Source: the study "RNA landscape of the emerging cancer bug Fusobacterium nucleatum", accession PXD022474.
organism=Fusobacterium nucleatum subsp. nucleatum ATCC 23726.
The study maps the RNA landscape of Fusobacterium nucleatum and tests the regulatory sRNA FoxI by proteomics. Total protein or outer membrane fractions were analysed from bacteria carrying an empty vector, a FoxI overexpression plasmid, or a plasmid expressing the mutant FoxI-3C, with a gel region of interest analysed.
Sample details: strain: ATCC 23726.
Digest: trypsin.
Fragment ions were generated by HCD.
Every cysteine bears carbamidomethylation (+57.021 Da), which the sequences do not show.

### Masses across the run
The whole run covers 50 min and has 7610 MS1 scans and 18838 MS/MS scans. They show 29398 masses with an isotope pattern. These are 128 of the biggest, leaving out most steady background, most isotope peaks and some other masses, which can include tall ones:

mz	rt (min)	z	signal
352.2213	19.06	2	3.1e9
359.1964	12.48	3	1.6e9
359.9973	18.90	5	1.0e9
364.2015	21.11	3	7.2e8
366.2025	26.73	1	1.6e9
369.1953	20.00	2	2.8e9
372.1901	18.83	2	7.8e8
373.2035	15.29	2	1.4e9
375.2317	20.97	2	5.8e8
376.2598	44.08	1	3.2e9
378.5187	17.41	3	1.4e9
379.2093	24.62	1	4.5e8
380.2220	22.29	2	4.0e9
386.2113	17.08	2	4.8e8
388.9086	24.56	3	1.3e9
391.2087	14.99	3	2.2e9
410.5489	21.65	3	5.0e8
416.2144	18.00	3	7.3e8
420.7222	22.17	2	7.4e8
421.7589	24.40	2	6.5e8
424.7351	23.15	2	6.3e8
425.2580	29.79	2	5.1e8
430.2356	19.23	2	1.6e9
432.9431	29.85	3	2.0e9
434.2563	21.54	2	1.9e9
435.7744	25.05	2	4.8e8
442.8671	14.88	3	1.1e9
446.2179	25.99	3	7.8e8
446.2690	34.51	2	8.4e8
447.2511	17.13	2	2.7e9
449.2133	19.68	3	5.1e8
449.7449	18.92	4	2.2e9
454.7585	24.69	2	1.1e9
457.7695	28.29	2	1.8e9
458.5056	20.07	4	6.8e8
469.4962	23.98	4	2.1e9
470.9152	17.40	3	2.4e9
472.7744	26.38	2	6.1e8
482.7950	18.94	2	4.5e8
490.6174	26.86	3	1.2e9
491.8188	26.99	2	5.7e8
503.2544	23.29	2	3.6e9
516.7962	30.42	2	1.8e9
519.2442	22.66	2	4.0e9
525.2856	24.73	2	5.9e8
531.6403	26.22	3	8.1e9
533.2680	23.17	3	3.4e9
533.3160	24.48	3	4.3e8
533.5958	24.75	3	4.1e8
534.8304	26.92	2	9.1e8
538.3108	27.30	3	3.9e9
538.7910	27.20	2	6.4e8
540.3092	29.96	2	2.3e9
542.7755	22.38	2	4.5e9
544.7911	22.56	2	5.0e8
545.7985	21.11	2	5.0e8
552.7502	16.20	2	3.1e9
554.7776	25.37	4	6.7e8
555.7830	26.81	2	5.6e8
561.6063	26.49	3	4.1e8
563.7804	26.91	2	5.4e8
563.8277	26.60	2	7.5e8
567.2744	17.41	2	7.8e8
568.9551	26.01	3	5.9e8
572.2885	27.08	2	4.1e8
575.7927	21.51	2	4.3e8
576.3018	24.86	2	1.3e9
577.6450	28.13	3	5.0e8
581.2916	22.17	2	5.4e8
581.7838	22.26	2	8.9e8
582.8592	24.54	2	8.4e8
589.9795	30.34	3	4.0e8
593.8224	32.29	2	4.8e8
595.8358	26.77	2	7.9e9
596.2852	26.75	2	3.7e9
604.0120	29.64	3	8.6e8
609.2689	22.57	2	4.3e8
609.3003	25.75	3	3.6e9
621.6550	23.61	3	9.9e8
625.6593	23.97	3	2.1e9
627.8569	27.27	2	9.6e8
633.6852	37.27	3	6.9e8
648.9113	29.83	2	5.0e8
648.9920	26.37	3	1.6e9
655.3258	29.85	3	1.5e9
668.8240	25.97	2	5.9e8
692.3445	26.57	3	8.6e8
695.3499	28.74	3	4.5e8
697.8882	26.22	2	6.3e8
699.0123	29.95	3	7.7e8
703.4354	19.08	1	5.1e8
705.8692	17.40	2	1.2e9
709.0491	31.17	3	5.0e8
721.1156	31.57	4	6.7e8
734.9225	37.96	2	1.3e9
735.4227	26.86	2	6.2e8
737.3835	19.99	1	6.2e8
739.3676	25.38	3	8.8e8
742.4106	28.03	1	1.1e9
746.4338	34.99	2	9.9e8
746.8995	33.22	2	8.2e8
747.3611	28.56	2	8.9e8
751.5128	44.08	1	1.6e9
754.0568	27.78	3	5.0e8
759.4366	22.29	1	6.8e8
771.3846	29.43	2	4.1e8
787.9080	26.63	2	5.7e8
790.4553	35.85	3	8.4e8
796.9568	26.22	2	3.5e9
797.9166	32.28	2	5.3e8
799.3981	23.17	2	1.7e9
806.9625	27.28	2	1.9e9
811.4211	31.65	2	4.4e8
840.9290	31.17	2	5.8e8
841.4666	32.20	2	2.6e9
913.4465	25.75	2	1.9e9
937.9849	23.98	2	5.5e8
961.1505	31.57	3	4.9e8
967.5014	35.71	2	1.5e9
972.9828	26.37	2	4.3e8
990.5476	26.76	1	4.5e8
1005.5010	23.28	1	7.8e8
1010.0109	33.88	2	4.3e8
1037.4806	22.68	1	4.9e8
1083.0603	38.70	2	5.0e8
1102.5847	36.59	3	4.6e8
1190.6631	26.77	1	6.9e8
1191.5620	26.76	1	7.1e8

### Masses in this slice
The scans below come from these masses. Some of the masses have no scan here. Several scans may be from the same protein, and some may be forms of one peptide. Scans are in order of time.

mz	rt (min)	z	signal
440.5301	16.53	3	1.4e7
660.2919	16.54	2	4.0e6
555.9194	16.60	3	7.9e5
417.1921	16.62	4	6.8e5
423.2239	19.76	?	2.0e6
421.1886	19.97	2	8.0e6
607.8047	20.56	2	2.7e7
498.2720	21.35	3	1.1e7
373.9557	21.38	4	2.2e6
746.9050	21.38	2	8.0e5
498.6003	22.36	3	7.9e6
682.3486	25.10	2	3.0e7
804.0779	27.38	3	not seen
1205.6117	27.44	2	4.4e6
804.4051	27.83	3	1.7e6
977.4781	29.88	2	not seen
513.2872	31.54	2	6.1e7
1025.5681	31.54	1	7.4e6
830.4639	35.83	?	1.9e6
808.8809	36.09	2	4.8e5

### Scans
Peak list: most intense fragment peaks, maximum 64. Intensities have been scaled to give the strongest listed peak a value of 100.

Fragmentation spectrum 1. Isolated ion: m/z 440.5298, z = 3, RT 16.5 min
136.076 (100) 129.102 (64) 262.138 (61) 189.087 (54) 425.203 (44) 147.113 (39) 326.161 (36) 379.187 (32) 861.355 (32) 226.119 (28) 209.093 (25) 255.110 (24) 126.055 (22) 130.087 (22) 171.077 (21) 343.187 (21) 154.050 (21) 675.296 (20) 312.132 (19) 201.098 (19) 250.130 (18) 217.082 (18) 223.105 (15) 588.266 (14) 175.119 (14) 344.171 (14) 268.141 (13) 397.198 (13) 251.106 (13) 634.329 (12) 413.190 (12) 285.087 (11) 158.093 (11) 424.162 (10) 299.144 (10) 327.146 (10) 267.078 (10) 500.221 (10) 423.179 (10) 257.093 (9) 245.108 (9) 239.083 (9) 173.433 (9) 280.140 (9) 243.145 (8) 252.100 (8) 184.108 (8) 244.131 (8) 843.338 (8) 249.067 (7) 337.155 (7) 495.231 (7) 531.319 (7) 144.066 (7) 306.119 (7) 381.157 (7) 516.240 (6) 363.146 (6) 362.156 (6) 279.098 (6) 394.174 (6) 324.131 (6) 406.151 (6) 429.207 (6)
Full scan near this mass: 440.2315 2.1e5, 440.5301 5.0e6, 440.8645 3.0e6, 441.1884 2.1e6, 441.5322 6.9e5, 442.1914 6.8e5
Peptide call: SENKGESYYDK, 0.99
Fragment assignments: y1 +K = 147.113, y2 +D = 262.138, y3 +Y = 425.203, y4 +Y = 588.266, y5 +S = 675.296, y7 +GE = 861.355, y8^2+ +K = 495.231, b2 +SE = 217.082, b5 +NKG = 516.240, y1-18 = 129.102, y1-17 = 130.087, y2-18 = 244.131, y2-17 = 245.108, a2 = 189.087, internal-ENKG = 429.207, Y immonium = 136.076

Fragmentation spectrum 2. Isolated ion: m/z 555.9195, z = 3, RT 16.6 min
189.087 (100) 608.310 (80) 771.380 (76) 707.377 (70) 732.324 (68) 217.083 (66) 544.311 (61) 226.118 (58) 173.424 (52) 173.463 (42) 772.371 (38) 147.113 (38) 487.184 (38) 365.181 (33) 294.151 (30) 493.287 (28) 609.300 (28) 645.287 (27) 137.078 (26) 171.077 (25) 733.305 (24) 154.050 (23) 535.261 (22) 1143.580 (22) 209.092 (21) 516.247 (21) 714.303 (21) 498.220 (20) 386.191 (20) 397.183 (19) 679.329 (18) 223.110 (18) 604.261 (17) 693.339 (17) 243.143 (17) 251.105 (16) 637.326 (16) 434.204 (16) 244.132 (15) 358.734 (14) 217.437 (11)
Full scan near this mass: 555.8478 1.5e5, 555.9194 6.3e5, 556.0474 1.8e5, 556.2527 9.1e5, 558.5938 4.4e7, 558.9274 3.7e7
Compared with scan 1, this peptide measures about 346.17 Da heavier. Recurring here: scan 1's b2, b5 and y1. Shifted by that mass: that scan's y2 to 608.310 (y5 here), y3 to 771.380 (y6 here).
Peptide call: SENKGESYYDKAM(+15.99)K, 0.99
Fragment assignments: y1 +K = 147.113, y2 +M(+15.99) = 294.151, y3 +A = 365.181, y4 +K = 493.287, y5 +D = 608.310, y6 +Y = 771.380, y6^2+ = 386.191, y10^2+ = 604.261, b2 +SE = 217.083, b5 +NKG = 516.247, b6 +E = 645.287, b7 +S = 732.324, y5-64 = 544.311, y6-64 = 707.377, b7-18 = 714.303, a2 = 189.087, internal-SY-28 = 223.110, internal-DK = 244.132, internal-SY = 251.105

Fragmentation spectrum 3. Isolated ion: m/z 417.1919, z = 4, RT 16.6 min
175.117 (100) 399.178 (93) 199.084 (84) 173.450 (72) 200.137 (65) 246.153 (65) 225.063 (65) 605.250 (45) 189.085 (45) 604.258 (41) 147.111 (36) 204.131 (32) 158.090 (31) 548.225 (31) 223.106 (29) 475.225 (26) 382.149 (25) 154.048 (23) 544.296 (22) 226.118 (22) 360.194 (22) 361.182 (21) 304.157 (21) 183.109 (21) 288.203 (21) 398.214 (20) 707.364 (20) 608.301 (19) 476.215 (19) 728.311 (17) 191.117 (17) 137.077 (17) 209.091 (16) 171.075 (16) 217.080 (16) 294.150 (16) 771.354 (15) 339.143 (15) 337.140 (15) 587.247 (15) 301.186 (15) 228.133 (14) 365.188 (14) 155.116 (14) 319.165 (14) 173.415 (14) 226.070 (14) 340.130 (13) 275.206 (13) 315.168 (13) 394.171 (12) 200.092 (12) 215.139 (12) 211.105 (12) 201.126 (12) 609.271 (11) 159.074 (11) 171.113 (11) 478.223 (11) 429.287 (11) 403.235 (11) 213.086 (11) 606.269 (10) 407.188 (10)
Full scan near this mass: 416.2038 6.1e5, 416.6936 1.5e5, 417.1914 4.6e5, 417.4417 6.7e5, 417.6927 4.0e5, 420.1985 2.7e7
Same neutral mass as scan 2, at another charge and at about the same time. Recurring here: that scan's b2, y1, y2, y3, y5 and y10^2+.
Peptide call: SENKGESYYDKAM(+15.99)K, 0.90
Fragment assignments: y1 +K = 147.111, y2 +M(+15.99) = 294.150, y3 +A = 365.188, y5 +DK = 608.301, y6 +Y = 771.354, y10^2+ = 604.258, b2 +SE = 217.080, b10^2+ = 587.247, y3-64 = 301.186, y6-64 = 707.364, a2 = 189.085

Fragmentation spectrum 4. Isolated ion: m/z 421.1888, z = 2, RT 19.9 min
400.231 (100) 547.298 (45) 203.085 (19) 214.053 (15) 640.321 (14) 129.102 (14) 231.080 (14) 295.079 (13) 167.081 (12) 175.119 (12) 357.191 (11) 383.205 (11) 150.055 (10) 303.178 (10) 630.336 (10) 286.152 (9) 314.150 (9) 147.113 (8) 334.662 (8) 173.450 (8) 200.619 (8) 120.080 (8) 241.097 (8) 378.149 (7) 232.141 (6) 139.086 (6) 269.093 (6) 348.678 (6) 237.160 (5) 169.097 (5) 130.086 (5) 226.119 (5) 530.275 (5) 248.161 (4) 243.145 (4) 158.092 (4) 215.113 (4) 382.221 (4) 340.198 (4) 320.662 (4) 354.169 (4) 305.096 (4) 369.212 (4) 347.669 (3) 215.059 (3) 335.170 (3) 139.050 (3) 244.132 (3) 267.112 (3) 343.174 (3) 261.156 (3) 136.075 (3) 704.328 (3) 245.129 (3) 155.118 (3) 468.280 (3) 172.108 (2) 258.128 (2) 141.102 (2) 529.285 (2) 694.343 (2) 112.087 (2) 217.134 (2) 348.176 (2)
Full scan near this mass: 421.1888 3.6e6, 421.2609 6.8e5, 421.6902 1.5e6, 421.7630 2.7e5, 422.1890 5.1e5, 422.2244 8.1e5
Peptide call: M(+15.99)M(+15.99)FPAGR, 0.99
Fragment assignments: y1 +R = 175.119, y2 +G = 232.141, y3 +A = 303.178, y4 +P = 400.231, y4^2+ = 200.619, y5 +F = 547.298, y6^2+ +M(+15.99) = 347.669, b2 +M(+15.99)M(+15.99) = 295.079, y1-17 = 158.092, y2-17 = 215.113, y3-17 = 286.152, y4-18 = 382.221, y4-17 = 383.205, y5-17 = 530.275, y6-64 = 630.336, b2-64 = 231.080, b3-64 = 378.149, internal-PA-28 = 141.102, internal-PA = 169.097, internal-FP-28 = 217.134, internal-PAG = 226.119, internal-FP = 245.129, R-17 immonium = 112.087, F immonium = 120.080

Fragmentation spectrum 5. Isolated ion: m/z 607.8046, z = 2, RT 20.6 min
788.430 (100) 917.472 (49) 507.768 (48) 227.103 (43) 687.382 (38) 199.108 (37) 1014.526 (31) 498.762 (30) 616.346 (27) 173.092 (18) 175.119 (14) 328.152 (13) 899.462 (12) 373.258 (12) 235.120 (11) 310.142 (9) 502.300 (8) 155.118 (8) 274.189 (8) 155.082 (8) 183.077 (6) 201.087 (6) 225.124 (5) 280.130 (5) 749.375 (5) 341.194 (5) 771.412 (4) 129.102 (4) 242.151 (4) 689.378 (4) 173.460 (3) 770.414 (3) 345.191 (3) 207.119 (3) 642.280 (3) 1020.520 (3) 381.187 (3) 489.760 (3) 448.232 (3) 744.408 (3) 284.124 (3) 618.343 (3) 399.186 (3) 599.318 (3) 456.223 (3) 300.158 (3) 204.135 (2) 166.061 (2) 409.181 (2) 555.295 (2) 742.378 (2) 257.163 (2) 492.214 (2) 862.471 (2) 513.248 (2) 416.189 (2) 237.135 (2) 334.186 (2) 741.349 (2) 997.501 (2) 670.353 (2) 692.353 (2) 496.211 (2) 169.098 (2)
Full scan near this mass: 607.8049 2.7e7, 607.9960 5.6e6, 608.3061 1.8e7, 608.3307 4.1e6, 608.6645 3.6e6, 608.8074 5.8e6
Peptide call: EAPETANEVVR, 0.99
Fragment assignments: y1 +R = 175.119, y2 +V = 274.189, y3 +V = 373.258, y4 +E = 502.300, y5 +N = 616.346, y6 +A = 687.382, y7 +T = 788.430, y8 +E = 917.472, y9 +P = 1014.526, y9^2+ = 507.768, b2 +EA = 201.087, y2-17 = 257.163, y5-17 = 599.318, y6-17 = 670.353, y7-18 = 770.414, y8-18 = 899.462, y9-17 = 997.501, y9-18^2+ = 498.762, b2-18 = 183.077, b3-18 = 280.130, a2 = 173.092, internal-AP = 169.098, internal-PE-28 = 199.108, internal-PE = 227.103, internal-PET-18 = 310.142, internal-PET = 328.152, internal-APET = 399.186, internal-PETANE = 642.280

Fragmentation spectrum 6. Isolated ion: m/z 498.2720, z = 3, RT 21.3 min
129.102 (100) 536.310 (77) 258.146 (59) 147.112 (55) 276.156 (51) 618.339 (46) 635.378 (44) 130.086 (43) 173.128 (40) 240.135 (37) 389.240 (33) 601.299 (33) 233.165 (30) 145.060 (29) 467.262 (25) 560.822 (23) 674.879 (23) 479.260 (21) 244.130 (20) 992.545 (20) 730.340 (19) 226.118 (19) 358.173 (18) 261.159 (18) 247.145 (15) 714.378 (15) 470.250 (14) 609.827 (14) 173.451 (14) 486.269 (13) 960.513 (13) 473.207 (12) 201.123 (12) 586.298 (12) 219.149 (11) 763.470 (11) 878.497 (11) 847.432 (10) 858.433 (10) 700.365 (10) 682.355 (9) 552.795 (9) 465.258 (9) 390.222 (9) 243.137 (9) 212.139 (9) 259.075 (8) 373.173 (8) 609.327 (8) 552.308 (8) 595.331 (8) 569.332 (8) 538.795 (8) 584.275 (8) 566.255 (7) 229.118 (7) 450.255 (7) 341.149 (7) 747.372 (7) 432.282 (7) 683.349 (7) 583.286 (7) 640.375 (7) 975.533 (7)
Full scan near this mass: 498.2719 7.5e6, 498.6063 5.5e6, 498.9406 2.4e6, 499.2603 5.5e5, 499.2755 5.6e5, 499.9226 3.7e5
Peptide call: GSLDKNDKVFIEK, 0.99
Fragment assignments: y1 +K = 147.112, y2 +E = 276.156, y3 +I = 389.240, y4 +F = 536.310, y5 +V = 635.378, y6 +K = 763.470, y7 +D = 878.497, y8 +N = 992.545, y9^2+ +K = 560.822, y10^2+ +D = 618.339, y11^2+ +L = 674.879, y11^3+ = 450.255, b2 +GS = 145.060, b3 +L = 258.146, b4 +D = 373.173, b7 +KND = 730.340, b8 +K = 858.433, b9^2+ +V = 479.260, b10^2+ +F = 552.795, b11^2+ +I = 609.327, y1-18 = 129.102, y1-17 = 130.086, y9-17^2+ = 552.308, y10-17^2+ = 609.827, b3-18 = 240.135, b9-18^2+ = 470.250, internal-SL-28 = 173.128, internal-SL = 201.123, internal-VF-28 = 219.149, internal-LD = 229.118, internal-FI-28 = 233.165, internal-IE = 243.137, internal-DK = 244.130, internal-VF = 247.145, internal-FI = 261.159, internal-DKN = 358.173, internal-KNDK = 486.269

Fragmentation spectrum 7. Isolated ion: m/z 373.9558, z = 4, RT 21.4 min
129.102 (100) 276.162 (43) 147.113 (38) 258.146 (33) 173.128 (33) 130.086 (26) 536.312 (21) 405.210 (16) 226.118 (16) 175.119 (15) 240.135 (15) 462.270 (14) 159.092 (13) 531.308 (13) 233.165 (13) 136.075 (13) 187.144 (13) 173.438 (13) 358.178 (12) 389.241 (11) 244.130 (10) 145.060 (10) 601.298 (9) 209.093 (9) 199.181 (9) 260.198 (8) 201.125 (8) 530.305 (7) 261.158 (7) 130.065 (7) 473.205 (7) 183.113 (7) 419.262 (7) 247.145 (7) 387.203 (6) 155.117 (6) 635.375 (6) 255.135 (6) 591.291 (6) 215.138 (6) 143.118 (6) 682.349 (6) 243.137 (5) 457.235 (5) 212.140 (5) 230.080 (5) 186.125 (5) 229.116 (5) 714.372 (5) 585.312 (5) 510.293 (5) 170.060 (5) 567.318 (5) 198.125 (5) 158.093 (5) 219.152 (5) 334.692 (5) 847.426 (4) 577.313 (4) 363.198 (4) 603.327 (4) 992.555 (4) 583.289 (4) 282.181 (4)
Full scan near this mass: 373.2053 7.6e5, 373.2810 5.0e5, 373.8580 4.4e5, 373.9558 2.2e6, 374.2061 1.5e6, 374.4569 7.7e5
Same neutral mass as scan 6, in a different charge state and at about the same time. Shared peaks include that scan's b2, b3, y1, y3, y4, y5 and y8.
Peptide call: GSLDKNDKVFIEK, 0.99
Fragment assignments: y1 +K = 147.113, y3 +IE = 389.241, y4 +F = 536.312, y5 +V = 635.375, y8 +NDK = 992.555, b2 +GS = 145.060, b3 +L = 258.146, y1-18 = 129.102, y1-17 = 130.086, b3-18 = 240.135

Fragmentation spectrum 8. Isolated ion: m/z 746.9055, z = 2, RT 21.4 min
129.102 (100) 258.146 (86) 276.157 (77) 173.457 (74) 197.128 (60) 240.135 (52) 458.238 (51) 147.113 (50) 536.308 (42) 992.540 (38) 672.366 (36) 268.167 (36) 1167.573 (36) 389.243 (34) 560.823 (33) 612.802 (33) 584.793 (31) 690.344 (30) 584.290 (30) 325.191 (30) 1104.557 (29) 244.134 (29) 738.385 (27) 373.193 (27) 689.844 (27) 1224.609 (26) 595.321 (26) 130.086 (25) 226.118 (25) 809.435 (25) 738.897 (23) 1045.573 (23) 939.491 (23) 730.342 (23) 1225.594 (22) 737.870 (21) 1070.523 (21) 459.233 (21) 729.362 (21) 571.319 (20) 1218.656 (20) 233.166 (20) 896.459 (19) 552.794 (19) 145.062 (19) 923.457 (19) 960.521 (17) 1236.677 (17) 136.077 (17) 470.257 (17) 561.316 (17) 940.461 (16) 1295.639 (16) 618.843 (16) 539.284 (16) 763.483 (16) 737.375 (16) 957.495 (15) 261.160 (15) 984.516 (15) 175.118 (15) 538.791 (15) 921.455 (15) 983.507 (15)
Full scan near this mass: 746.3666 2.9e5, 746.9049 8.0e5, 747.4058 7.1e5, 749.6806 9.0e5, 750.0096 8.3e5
The same neutral mass as scan 6, in a different charge state and at about the same time. Shared peaks include that scan's b10^2+, y1, y2, y3, y4, y6, y8 and y9^2+.
Peptide call: GSLDKNDKVFIEK, 0.99
Fragment assignments: y1 +K = 147.113, y2 +E = 276.157, y3 +I = 389.243, y4 +F = 536.308, y6 +KV = 763.483, y8 +ND = 992.540, y9^2+ +K = 560.823, b2 +GS = 145.062, b3 +L = 258.146, b7 = 730.342, b9 +KV = 957.495, b10 +F = 1104.557, b10^2+ = 552.794, y1-18 = 129.102, y1-17 = 130.086, y10-17 = 1218.656, b3-18 = 240.135, b9-18 = 939.491, b9-17 = 940.461, b9-18^2+ = 470.257, prec-17^2+ = 738.385

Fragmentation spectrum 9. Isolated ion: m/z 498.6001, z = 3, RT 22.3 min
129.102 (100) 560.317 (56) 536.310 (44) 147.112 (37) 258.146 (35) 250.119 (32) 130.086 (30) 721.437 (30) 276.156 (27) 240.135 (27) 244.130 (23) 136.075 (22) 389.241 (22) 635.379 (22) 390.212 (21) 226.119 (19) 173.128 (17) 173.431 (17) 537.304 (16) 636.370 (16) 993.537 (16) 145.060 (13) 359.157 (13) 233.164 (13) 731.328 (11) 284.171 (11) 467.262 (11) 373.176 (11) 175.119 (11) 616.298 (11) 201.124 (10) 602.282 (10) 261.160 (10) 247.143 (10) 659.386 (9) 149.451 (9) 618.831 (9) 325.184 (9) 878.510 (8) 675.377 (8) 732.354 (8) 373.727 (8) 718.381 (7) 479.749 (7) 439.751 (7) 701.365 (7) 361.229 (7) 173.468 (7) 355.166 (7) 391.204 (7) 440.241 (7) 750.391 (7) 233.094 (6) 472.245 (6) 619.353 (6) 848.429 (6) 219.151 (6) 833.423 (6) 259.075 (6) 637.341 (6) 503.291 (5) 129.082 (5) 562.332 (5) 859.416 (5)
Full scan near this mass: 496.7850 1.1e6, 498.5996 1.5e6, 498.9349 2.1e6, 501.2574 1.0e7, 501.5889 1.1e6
Compared with scan 8, the neutral mass is about 0.98 Da heavier. The peaks in common include that scan's b2, b3, y1, y2, y3 and y4. Shifted by that mass: scan 8's b7 to 731.328, y8 to 993.537.
Peptide call: GSLDKN(+0.98)DKVFIEK, 0.99
Fragment assignments: y1 +K = 147.112, y2 +E = 276.156, y3 +I = 389.241, y4 +F = 536.310, y5 +V = 635.379, y7 +DK = 878.510, y7^2+ = 439.751, y8 +N(+0.98) = 993.537, y10^2+ +DK = 618.831, y11^2+ +L = 675.377, b2 +GS = 145.060, b3 +L = 258.146, b4 +D = 373.176, b6 +KN(+0.98) = 616.298, b7 +D = 731.328, b8 +K = 859.416, b9^2+ +V = 479.749, y1-18 = 129.102, y1-17 = 130.086, y6-17^2+ = 373.727, b3-18 = 240.135, b4-18 = 355.166, internal-DKN(+0.98) = 359.157, internal-LDKN(+0.98) = 472.245

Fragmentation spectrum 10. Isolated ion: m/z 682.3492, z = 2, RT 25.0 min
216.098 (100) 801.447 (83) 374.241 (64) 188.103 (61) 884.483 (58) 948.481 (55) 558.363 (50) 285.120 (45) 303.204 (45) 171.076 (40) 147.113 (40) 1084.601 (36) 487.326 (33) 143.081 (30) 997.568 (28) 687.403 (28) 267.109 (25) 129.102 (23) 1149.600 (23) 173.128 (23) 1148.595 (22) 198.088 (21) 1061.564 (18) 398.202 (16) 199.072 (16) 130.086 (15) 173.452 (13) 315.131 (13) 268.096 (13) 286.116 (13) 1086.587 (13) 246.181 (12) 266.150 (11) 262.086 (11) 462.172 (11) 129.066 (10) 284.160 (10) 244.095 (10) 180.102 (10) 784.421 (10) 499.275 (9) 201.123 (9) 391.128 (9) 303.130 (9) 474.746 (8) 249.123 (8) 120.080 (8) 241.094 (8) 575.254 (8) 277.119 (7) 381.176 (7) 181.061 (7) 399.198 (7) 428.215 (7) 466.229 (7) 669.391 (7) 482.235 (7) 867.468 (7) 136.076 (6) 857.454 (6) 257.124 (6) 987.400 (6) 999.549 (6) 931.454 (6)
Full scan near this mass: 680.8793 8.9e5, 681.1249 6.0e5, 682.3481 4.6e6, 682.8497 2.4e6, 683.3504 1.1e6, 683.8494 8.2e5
Peptide call: NTSLM(+15.99)NEALAGVK, 0.99
Fragment assignments: y1 +K = 147.113, y2 +V = 246.181, y3 +G = 303.204, y4 +A = 374.241, y5 +L = 487.326, y6 +A = 558.363, y7 +E = 687.403, y8 +N = 801.447, y9 +M(+15.99) = 948.481, y9^2+ = 474.746, y10 +L = 1061.564, y11 +S = 1148.595, b2 +NT = 216.098, b3 +S = 303.130, y1-18 = 129.102, y1-17 = 130.086, y7-18 = 669.391, y8-17 = 784.421, y9-64 = 884.483, y9-17 = 931.454, y9-17^2+ = 466.229, y10-64 = 997.568, y11-64 = 1084.601, b2-18 = 198.088, b2-17 = 199.072, b3-18 = 285.120, b4-18 = 398.202, a2 = 188.103, internal-AG = 129.066, internal-SL-28 = 173.128, internal-SL = 201.123, internal-NE = 244.095, internal-M(+15.99)N = 262.086, internal-NEA = 315.131, internal-M(+15.99)NE = 391.128, internal-NEAL = 428.215, y11 isotope = 1149.600

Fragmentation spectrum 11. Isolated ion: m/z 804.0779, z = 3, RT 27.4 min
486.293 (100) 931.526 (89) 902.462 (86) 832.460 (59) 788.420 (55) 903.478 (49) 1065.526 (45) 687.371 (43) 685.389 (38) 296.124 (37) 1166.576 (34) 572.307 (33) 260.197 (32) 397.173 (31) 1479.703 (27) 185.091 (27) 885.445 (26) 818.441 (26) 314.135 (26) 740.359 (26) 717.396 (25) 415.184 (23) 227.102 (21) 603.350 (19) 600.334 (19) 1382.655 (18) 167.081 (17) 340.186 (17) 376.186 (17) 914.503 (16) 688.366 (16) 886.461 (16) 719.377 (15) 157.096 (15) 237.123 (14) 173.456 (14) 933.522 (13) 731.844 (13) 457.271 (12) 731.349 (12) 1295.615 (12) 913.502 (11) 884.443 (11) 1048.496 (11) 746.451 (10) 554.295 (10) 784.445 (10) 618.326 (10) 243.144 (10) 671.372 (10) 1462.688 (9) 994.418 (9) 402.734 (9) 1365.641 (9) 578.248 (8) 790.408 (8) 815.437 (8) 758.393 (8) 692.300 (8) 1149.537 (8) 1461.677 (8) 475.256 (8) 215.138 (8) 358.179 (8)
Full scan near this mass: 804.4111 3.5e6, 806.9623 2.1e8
Peptide call: LTNKDIFVPSETYNTSNPELK, 0.99
Fragment assignments: y2 +LK = 260.197, y4 +PE = 486.293, y5 +N = 600.334, y6 +S = 687.371, y7 +T = 788.420, y8 +N = 902.462, y9 +Y = 1065.526, y10 +T = 1166.576, y11 +E = 1295.615, y12 +S = 1382.655, y13 +P = 1479.703, y13^2+ = 740.359, b2 +LT = 215.138, b5 +NKD = 572.307, b6 +I = 685.389, b7 +F = 832.460, b8 +V = 931.526, y8-18 = 884.443, y8-17 = 885.445, y9-17 = 1048.496, y10-17 = 1149.537, y12-17 = 1365.641, y13-18 = 1461.677, y13-17 = 1462.688, y13-18^2+ = 731.349, y13-17^2+ = 731.844, b5-18 = 554.295, b7-17 = 815.437, b8-17 = 914.503, internal-PS-28 = 157.096, internal-PS-18 = 167.081, internal-PS = 185.091, internal-PE = 227.102, internal-NK = 243.144, internal-PSE-18 = 296.124, internal-PSE = 314.135, internal-PEL = 340.186, internal-DIF = 376.186, internal-PSET = 415.184, internal-DIFV = 475.256, internal-PSETY = 578.248

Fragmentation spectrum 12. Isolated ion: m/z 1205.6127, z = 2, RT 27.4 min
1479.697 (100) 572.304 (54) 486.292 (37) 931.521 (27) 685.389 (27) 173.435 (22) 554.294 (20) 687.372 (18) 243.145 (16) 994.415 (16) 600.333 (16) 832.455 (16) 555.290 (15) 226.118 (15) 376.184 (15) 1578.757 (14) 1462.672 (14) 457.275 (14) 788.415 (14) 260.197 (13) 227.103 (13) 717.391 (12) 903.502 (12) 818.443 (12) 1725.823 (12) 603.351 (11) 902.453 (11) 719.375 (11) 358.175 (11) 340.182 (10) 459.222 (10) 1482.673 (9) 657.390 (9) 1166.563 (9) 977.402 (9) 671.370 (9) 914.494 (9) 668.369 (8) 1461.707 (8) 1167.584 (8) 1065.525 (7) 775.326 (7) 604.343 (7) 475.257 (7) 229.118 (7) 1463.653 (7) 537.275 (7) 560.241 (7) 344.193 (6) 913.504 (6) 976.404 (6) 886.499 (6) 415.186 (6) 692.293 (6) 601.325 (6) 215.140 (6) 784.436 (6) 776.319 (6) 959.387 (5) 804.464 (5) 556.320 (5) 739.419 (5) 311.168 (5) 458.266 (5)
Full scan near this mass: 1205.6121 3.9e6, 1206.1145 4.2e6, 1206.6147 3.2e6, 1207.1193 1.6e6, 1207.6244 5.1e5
Same neutral mass as scan 11, at another charge and at about the same time. Shared peaks include scan 11's y4, y5, y6, y7, y8, y9, y10 and y13.
Peptide call: LTNKDIFVPSETYNTSNPELK, 0.99
Fragment assignments: y2 +LK = 260.197, y4 +PE = 486.292, y5 +N = 600.333, y6 +S = 687.372, y7 +T = 788.415, y8 +N = 902.453, y9 +Y = 1065.525, y10 +T = 1166.563, y13 +PSE = 1479.697, y14 +V = 1578.757, y15 +F = 1725.823, b2 +LT = 215.140, b4 +NK = 457.275, b5 +D = 572.304, b6 +I = 685.389, b7 +F = 832.455, b8 +V = 931.521, y13-18 = 1461.707, y13-17 = 1462.672, b3-18 = 311.168, b5-18 = 554.294, b6-17 = 668.369, b8-18 = 913.504, b8-17 = 914.494, a6 = 657.390, a7 = 804.464, internal-PE = 227.103, internal-DI = 229.118, internal-NK = 243.145, internal-TNK = 344.193, internal-NKD = 358.175, internal-DIF = 376.184, internal-TNKD = 459.222, internal-DIFV = 475.257, internal-PSETYN = 692.293

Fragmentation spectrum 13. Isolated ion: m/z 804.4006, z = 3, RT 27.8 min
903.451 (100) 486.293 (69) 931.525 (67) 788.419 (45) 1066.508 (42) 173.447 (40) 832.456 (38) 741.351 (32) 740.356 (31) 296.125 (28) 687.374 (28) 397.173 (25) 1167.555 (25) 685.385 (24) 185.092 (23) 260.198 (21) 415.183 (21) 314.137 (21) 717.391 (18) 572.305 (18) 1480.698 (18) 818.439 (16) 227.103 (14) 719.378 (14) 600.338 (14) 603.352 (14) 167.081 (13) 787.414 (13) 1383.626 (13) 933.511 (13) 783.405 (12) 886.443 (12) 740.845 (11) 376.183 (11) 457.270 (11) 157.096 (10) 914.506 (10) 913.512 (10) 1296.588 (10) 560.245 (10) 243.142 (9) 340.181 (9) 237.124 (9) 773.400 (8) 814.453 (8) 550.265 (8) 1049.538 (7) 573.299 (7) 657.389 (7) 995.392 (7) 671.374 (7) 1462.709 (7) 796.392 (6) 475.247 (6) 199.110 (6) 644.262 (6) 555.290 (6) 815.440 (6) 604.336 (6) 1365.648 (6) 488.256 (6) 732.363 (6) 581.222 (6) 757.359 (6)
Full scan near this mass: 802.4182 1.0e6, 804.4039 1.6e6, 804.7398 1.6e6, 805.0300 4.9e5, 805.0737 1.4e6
Relative to scan 11, the neutral mass is about 0.97 Da heavier. The peaks in common include scan 11's b6, b7, b8, y2, y4, y5, y6 and y7. Moved by the same mass: that scan's y8 to 903.451, y9 to 1066.508, y10 to 1167.555, y11 to 1296.588, y12 to 1383.626.
Peptide call: LTNKDIFVPSETYN(+0.98)TSNPELK, 0.90
Fragment assignments: y2 +LK = 260.198, y4 +PE = 486.293, y5 +N = 600.338, y6 +S = 687.374, y7 +T = 788.419, y8 +N(+0.98) = 903.451, y9 +Y = 1066.508, y10 +T = 1167.555, y11 +E = 1296.588, y12 +S = 1383.626, y13 +P = 1480.698, y13^2+ = 740.845, b4 = 457.270, b5 +D = 572.305, b6 +I = 685.385, b7 +F = 832.456, b8 +V = 931.525, b7-18 = 814.453, b7-17 = 815.440, b8-18 = 913.512, b8-17 = 914.506, a6 = 657.389, internal-PS-28 = 157.096, internal-PS-18 = 167.081, internal-PS = 185.092, internal-PE-28 = 199.110, internal-PE = 227.103, internal-PSE-18 = 296.125, internal-PSE = 314.137, internal-PSET = 415.183

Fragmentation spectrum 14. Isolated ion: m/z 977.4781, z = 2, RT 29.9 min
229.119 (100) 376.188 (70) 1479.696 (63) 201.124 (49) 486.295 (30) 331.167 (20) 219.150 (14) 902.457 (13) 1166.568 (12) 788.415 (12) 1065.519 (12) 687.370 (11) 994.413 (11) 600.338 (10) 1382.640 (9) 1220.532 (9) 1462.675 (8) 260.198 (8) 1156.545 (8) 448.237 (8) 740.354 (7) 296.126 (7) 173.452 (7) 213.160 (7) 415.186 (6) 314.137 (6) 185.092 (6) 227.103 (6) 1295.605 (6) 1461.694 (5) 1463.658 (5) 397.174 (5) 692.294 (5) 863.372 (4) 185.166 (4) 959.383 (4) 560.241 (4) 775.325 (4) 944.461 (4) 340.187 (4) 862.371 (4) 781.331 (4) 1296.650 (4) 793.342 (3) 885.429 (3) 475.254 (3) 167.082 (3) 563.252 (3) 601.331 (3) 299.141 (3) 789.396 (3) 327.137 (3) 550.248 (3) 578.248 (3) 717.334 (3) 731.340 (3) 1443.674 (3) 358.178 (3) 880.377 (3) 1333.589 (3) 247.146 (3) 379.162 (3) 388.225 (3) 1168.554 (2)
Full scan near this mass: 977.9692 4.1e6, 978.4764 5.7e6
Relative to scan 12, the neutral mass is about 456.27 Da lighter. Shared peaks include scan 12's y4, y5, y6, y7, y8, y9, y10 and y13. Shifted by that mass: that scan's b6 to 229.119 (b2 here), b7 to 376.188 (b3 here), b8 to 475.254 (b4 here).
Peptide call: DIFVPSETYNTSNPELK, 0.99
Fragment assignments: y2 +LK = 260.198, y4 +PE = 486.295, y5 +N = 600.338, y6 +S = 687.370, y7 +T = 788.415, y8 +N = 902.457, y9 +Y = 1065.519, y10 +T = 1166.568, y11 +E = 1295.605, y12 +S = 1382.640, y13 +P = 1479.696, y13^2+ = 740.354, b2 +DI = 229.119, b3 +F = 376.188, b4 +V = 475.254, y8-17 = 885.429, y13-18 = 1461.694, y13-17 = 1462.675, y13-18^2+ = 731.340, b3-18 = 358.178, a2 = 201.124, internal-PS-18 = 167.082, internal-PS = 185.092, internal-FV-28 = 219.150, internal-PE = 227.103, internal-FV = 247.146, internal-PSE-18 = 296.126, internal-PSE = 314.137, internal-PEL = 340.187, internal-TYN = 379.162, internal-PSET = 415.186, internal-PSETY = 578.248, internal-PSETYN = 692.294

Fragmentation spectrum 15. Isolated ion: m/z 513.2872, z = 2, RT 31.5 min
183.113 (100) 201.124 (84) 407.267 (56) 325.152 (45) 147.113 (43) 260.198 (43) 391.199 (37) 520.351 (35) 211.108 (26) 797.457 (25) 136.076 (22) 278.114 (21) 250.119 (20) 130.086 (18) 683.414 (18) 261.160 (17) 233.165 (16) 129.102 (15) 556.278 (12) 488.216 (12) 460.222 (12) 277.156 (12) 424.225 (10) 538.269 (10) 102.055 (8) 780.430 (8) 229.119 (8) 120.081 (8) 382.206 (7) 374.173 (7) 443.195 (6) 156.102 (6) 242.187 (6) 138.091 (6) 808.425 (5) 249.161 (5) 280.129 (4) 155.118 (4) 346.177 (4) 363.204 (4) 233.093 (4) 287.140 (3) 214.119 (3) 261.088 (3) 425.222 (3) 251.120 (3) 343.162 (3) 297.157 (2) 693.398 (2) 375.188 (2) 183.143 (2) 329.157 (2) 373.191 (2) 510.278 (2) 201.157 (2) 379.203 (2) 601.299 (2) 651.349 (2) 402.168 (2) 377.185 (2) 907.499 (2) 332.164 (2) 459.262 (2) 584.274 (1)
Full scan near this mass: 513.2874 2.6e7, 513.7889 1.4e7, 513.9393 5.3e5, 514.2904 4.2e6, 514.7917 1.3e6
Peptide call: EVNYLFLK, 0.99
Fragment assignments: y1 +K = 147.113, y2 +L = 260.198, y3 +F = 407.267, y4 +L = 520.351, y5 +Y = 683.414, y6 +N = 797.457, b2 +EV = 229.119, b3 +N = 343.162, y1-18 = 129.102, y1-17 = 130.086, y2-18 = 242.187, y6-17 = 780.430, b2-18 = 211.108, b3-18 = 325.152, b4-18 = 488.216, b5-18 = 601.299, a1 = 102.055, a2 = 201.124, internal-VN = 214.119, internal-LF-28 = 233.165, internal-YL-28 = 249.161, internal-NY-28 = 250.119, internal-LF = 261.160, internal-YL = 277.156, internal-NY = 278.114, internal-VNY = 377.185, internal-NYL = 391.199, internal-YLF = 424.225, internal-NYLF = 538.269, F immonium = 120.081, Y immonium = 136.076

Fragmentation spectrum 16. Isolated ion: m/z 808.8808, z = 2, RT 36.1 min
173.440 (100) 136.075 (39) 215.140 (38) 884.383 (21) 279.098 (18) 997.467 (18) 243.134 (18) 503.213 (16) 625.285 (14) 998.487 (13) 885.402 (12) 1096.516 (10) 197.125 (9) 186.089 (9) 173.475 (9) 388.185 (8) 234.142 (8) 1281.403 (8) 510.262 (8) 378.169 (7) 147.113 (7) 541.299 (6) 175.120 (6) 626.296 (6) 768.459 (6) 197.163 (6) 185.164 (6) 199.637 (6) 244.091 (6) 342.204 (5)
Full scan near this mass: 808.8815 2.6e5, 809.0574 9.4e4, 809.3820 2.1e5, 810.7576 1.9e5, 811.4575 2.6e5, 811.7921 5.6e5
Peptide call: ELYDVIMQDFESK, 0.99
Fragment assignments: y1 +K = 147.113, y2 +S = 234.142, y4 +FE = 510.262, y5 +D = 625.285, y7 +MQ = 884.383, y8 +I = 997.467, y9 +V = 1096.516, b2 +EL = 243.134, b3-18 = 388.185, b4-18 = 503.213, a2 = 215.140, internal-QD = 244.091, internal-YD = 279.098, internal-YDV = 378.169, Y immonium = 136.075

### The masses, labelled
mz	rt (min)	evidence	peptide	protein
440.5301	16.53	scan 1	SENKGESYYDK	Lipoprotein (D5RD81)
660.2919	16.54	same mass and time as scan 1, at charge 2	SENKGESYYDK	Lipoprotein (D5RD81)
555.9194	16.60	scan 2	SENKGESYYDKAM(+15.99)K	Lipoprotein (D5RD81)
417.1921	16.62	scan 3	SENKGESYYDKAM(+15.99)K	Lipoprotein (D5RD81)
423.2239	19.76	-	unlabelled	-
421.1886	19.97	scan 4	M(+15.99)M(+15.99)FPAGR	Lipoprotein (D5RD81)
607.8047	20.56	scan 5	EAPETANEVVR	Lipoprotein (D5RD81)
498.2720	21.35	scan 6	GSLDKNDKVFIEK	Lipoprotein (D5RD81)
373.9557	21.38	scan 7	GSLDKNDKVFIEK	Lipoprotein (D5RD81)
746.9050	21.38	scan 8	GSLDKNDKVFIEK	Lipoprotein (D5RD81)
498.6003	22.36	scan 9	GSLDKN(+0.98)DKVFIEK	Lipoprotein (D5RD81)
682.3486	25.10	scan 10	NTSLM(+15.99)NEALAGVK	Lipoprotein (D5RD81)
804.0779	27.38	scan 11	LTNKDIFVPSETYNTSNPELK	Lipoprotein (D5RD81)
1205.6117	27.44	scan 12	LTNKDIFVPSETYNTSNPELK	Lipoprotein (D5RD81)
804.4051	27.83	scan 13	LTNKDIFVPSETYN(+0.98)TSNPELK	Lipoprotein (D5RD81)
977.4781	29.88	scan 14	DIFVPSETYNTSNPELK	Lipoprotein (D5RD81)
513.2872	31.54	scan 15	EVNYLFLK	Lipoprotein (D5RD81)
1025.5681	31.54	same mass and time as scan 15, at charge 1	EVNYLFLK	Lipoprotein (D5RD81)
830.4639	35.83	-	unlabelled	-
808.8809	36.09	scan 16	ELYDVIMQDFESK	Lipoprotein (D5RD81)

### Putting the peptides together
- Scans 1, 2, 3, 4, 5, 6, 7, 8, 9, 10, 11, 12, 13, 14, 15 and 16: 10 peptides of Lipoprotein (HMPREF0397_1166, D5RD81). These scans cover residues 169-181, 194-200, 204-211, 218-230, 250-270, 281-293, 297-307 and 330-343 of its 417 residues.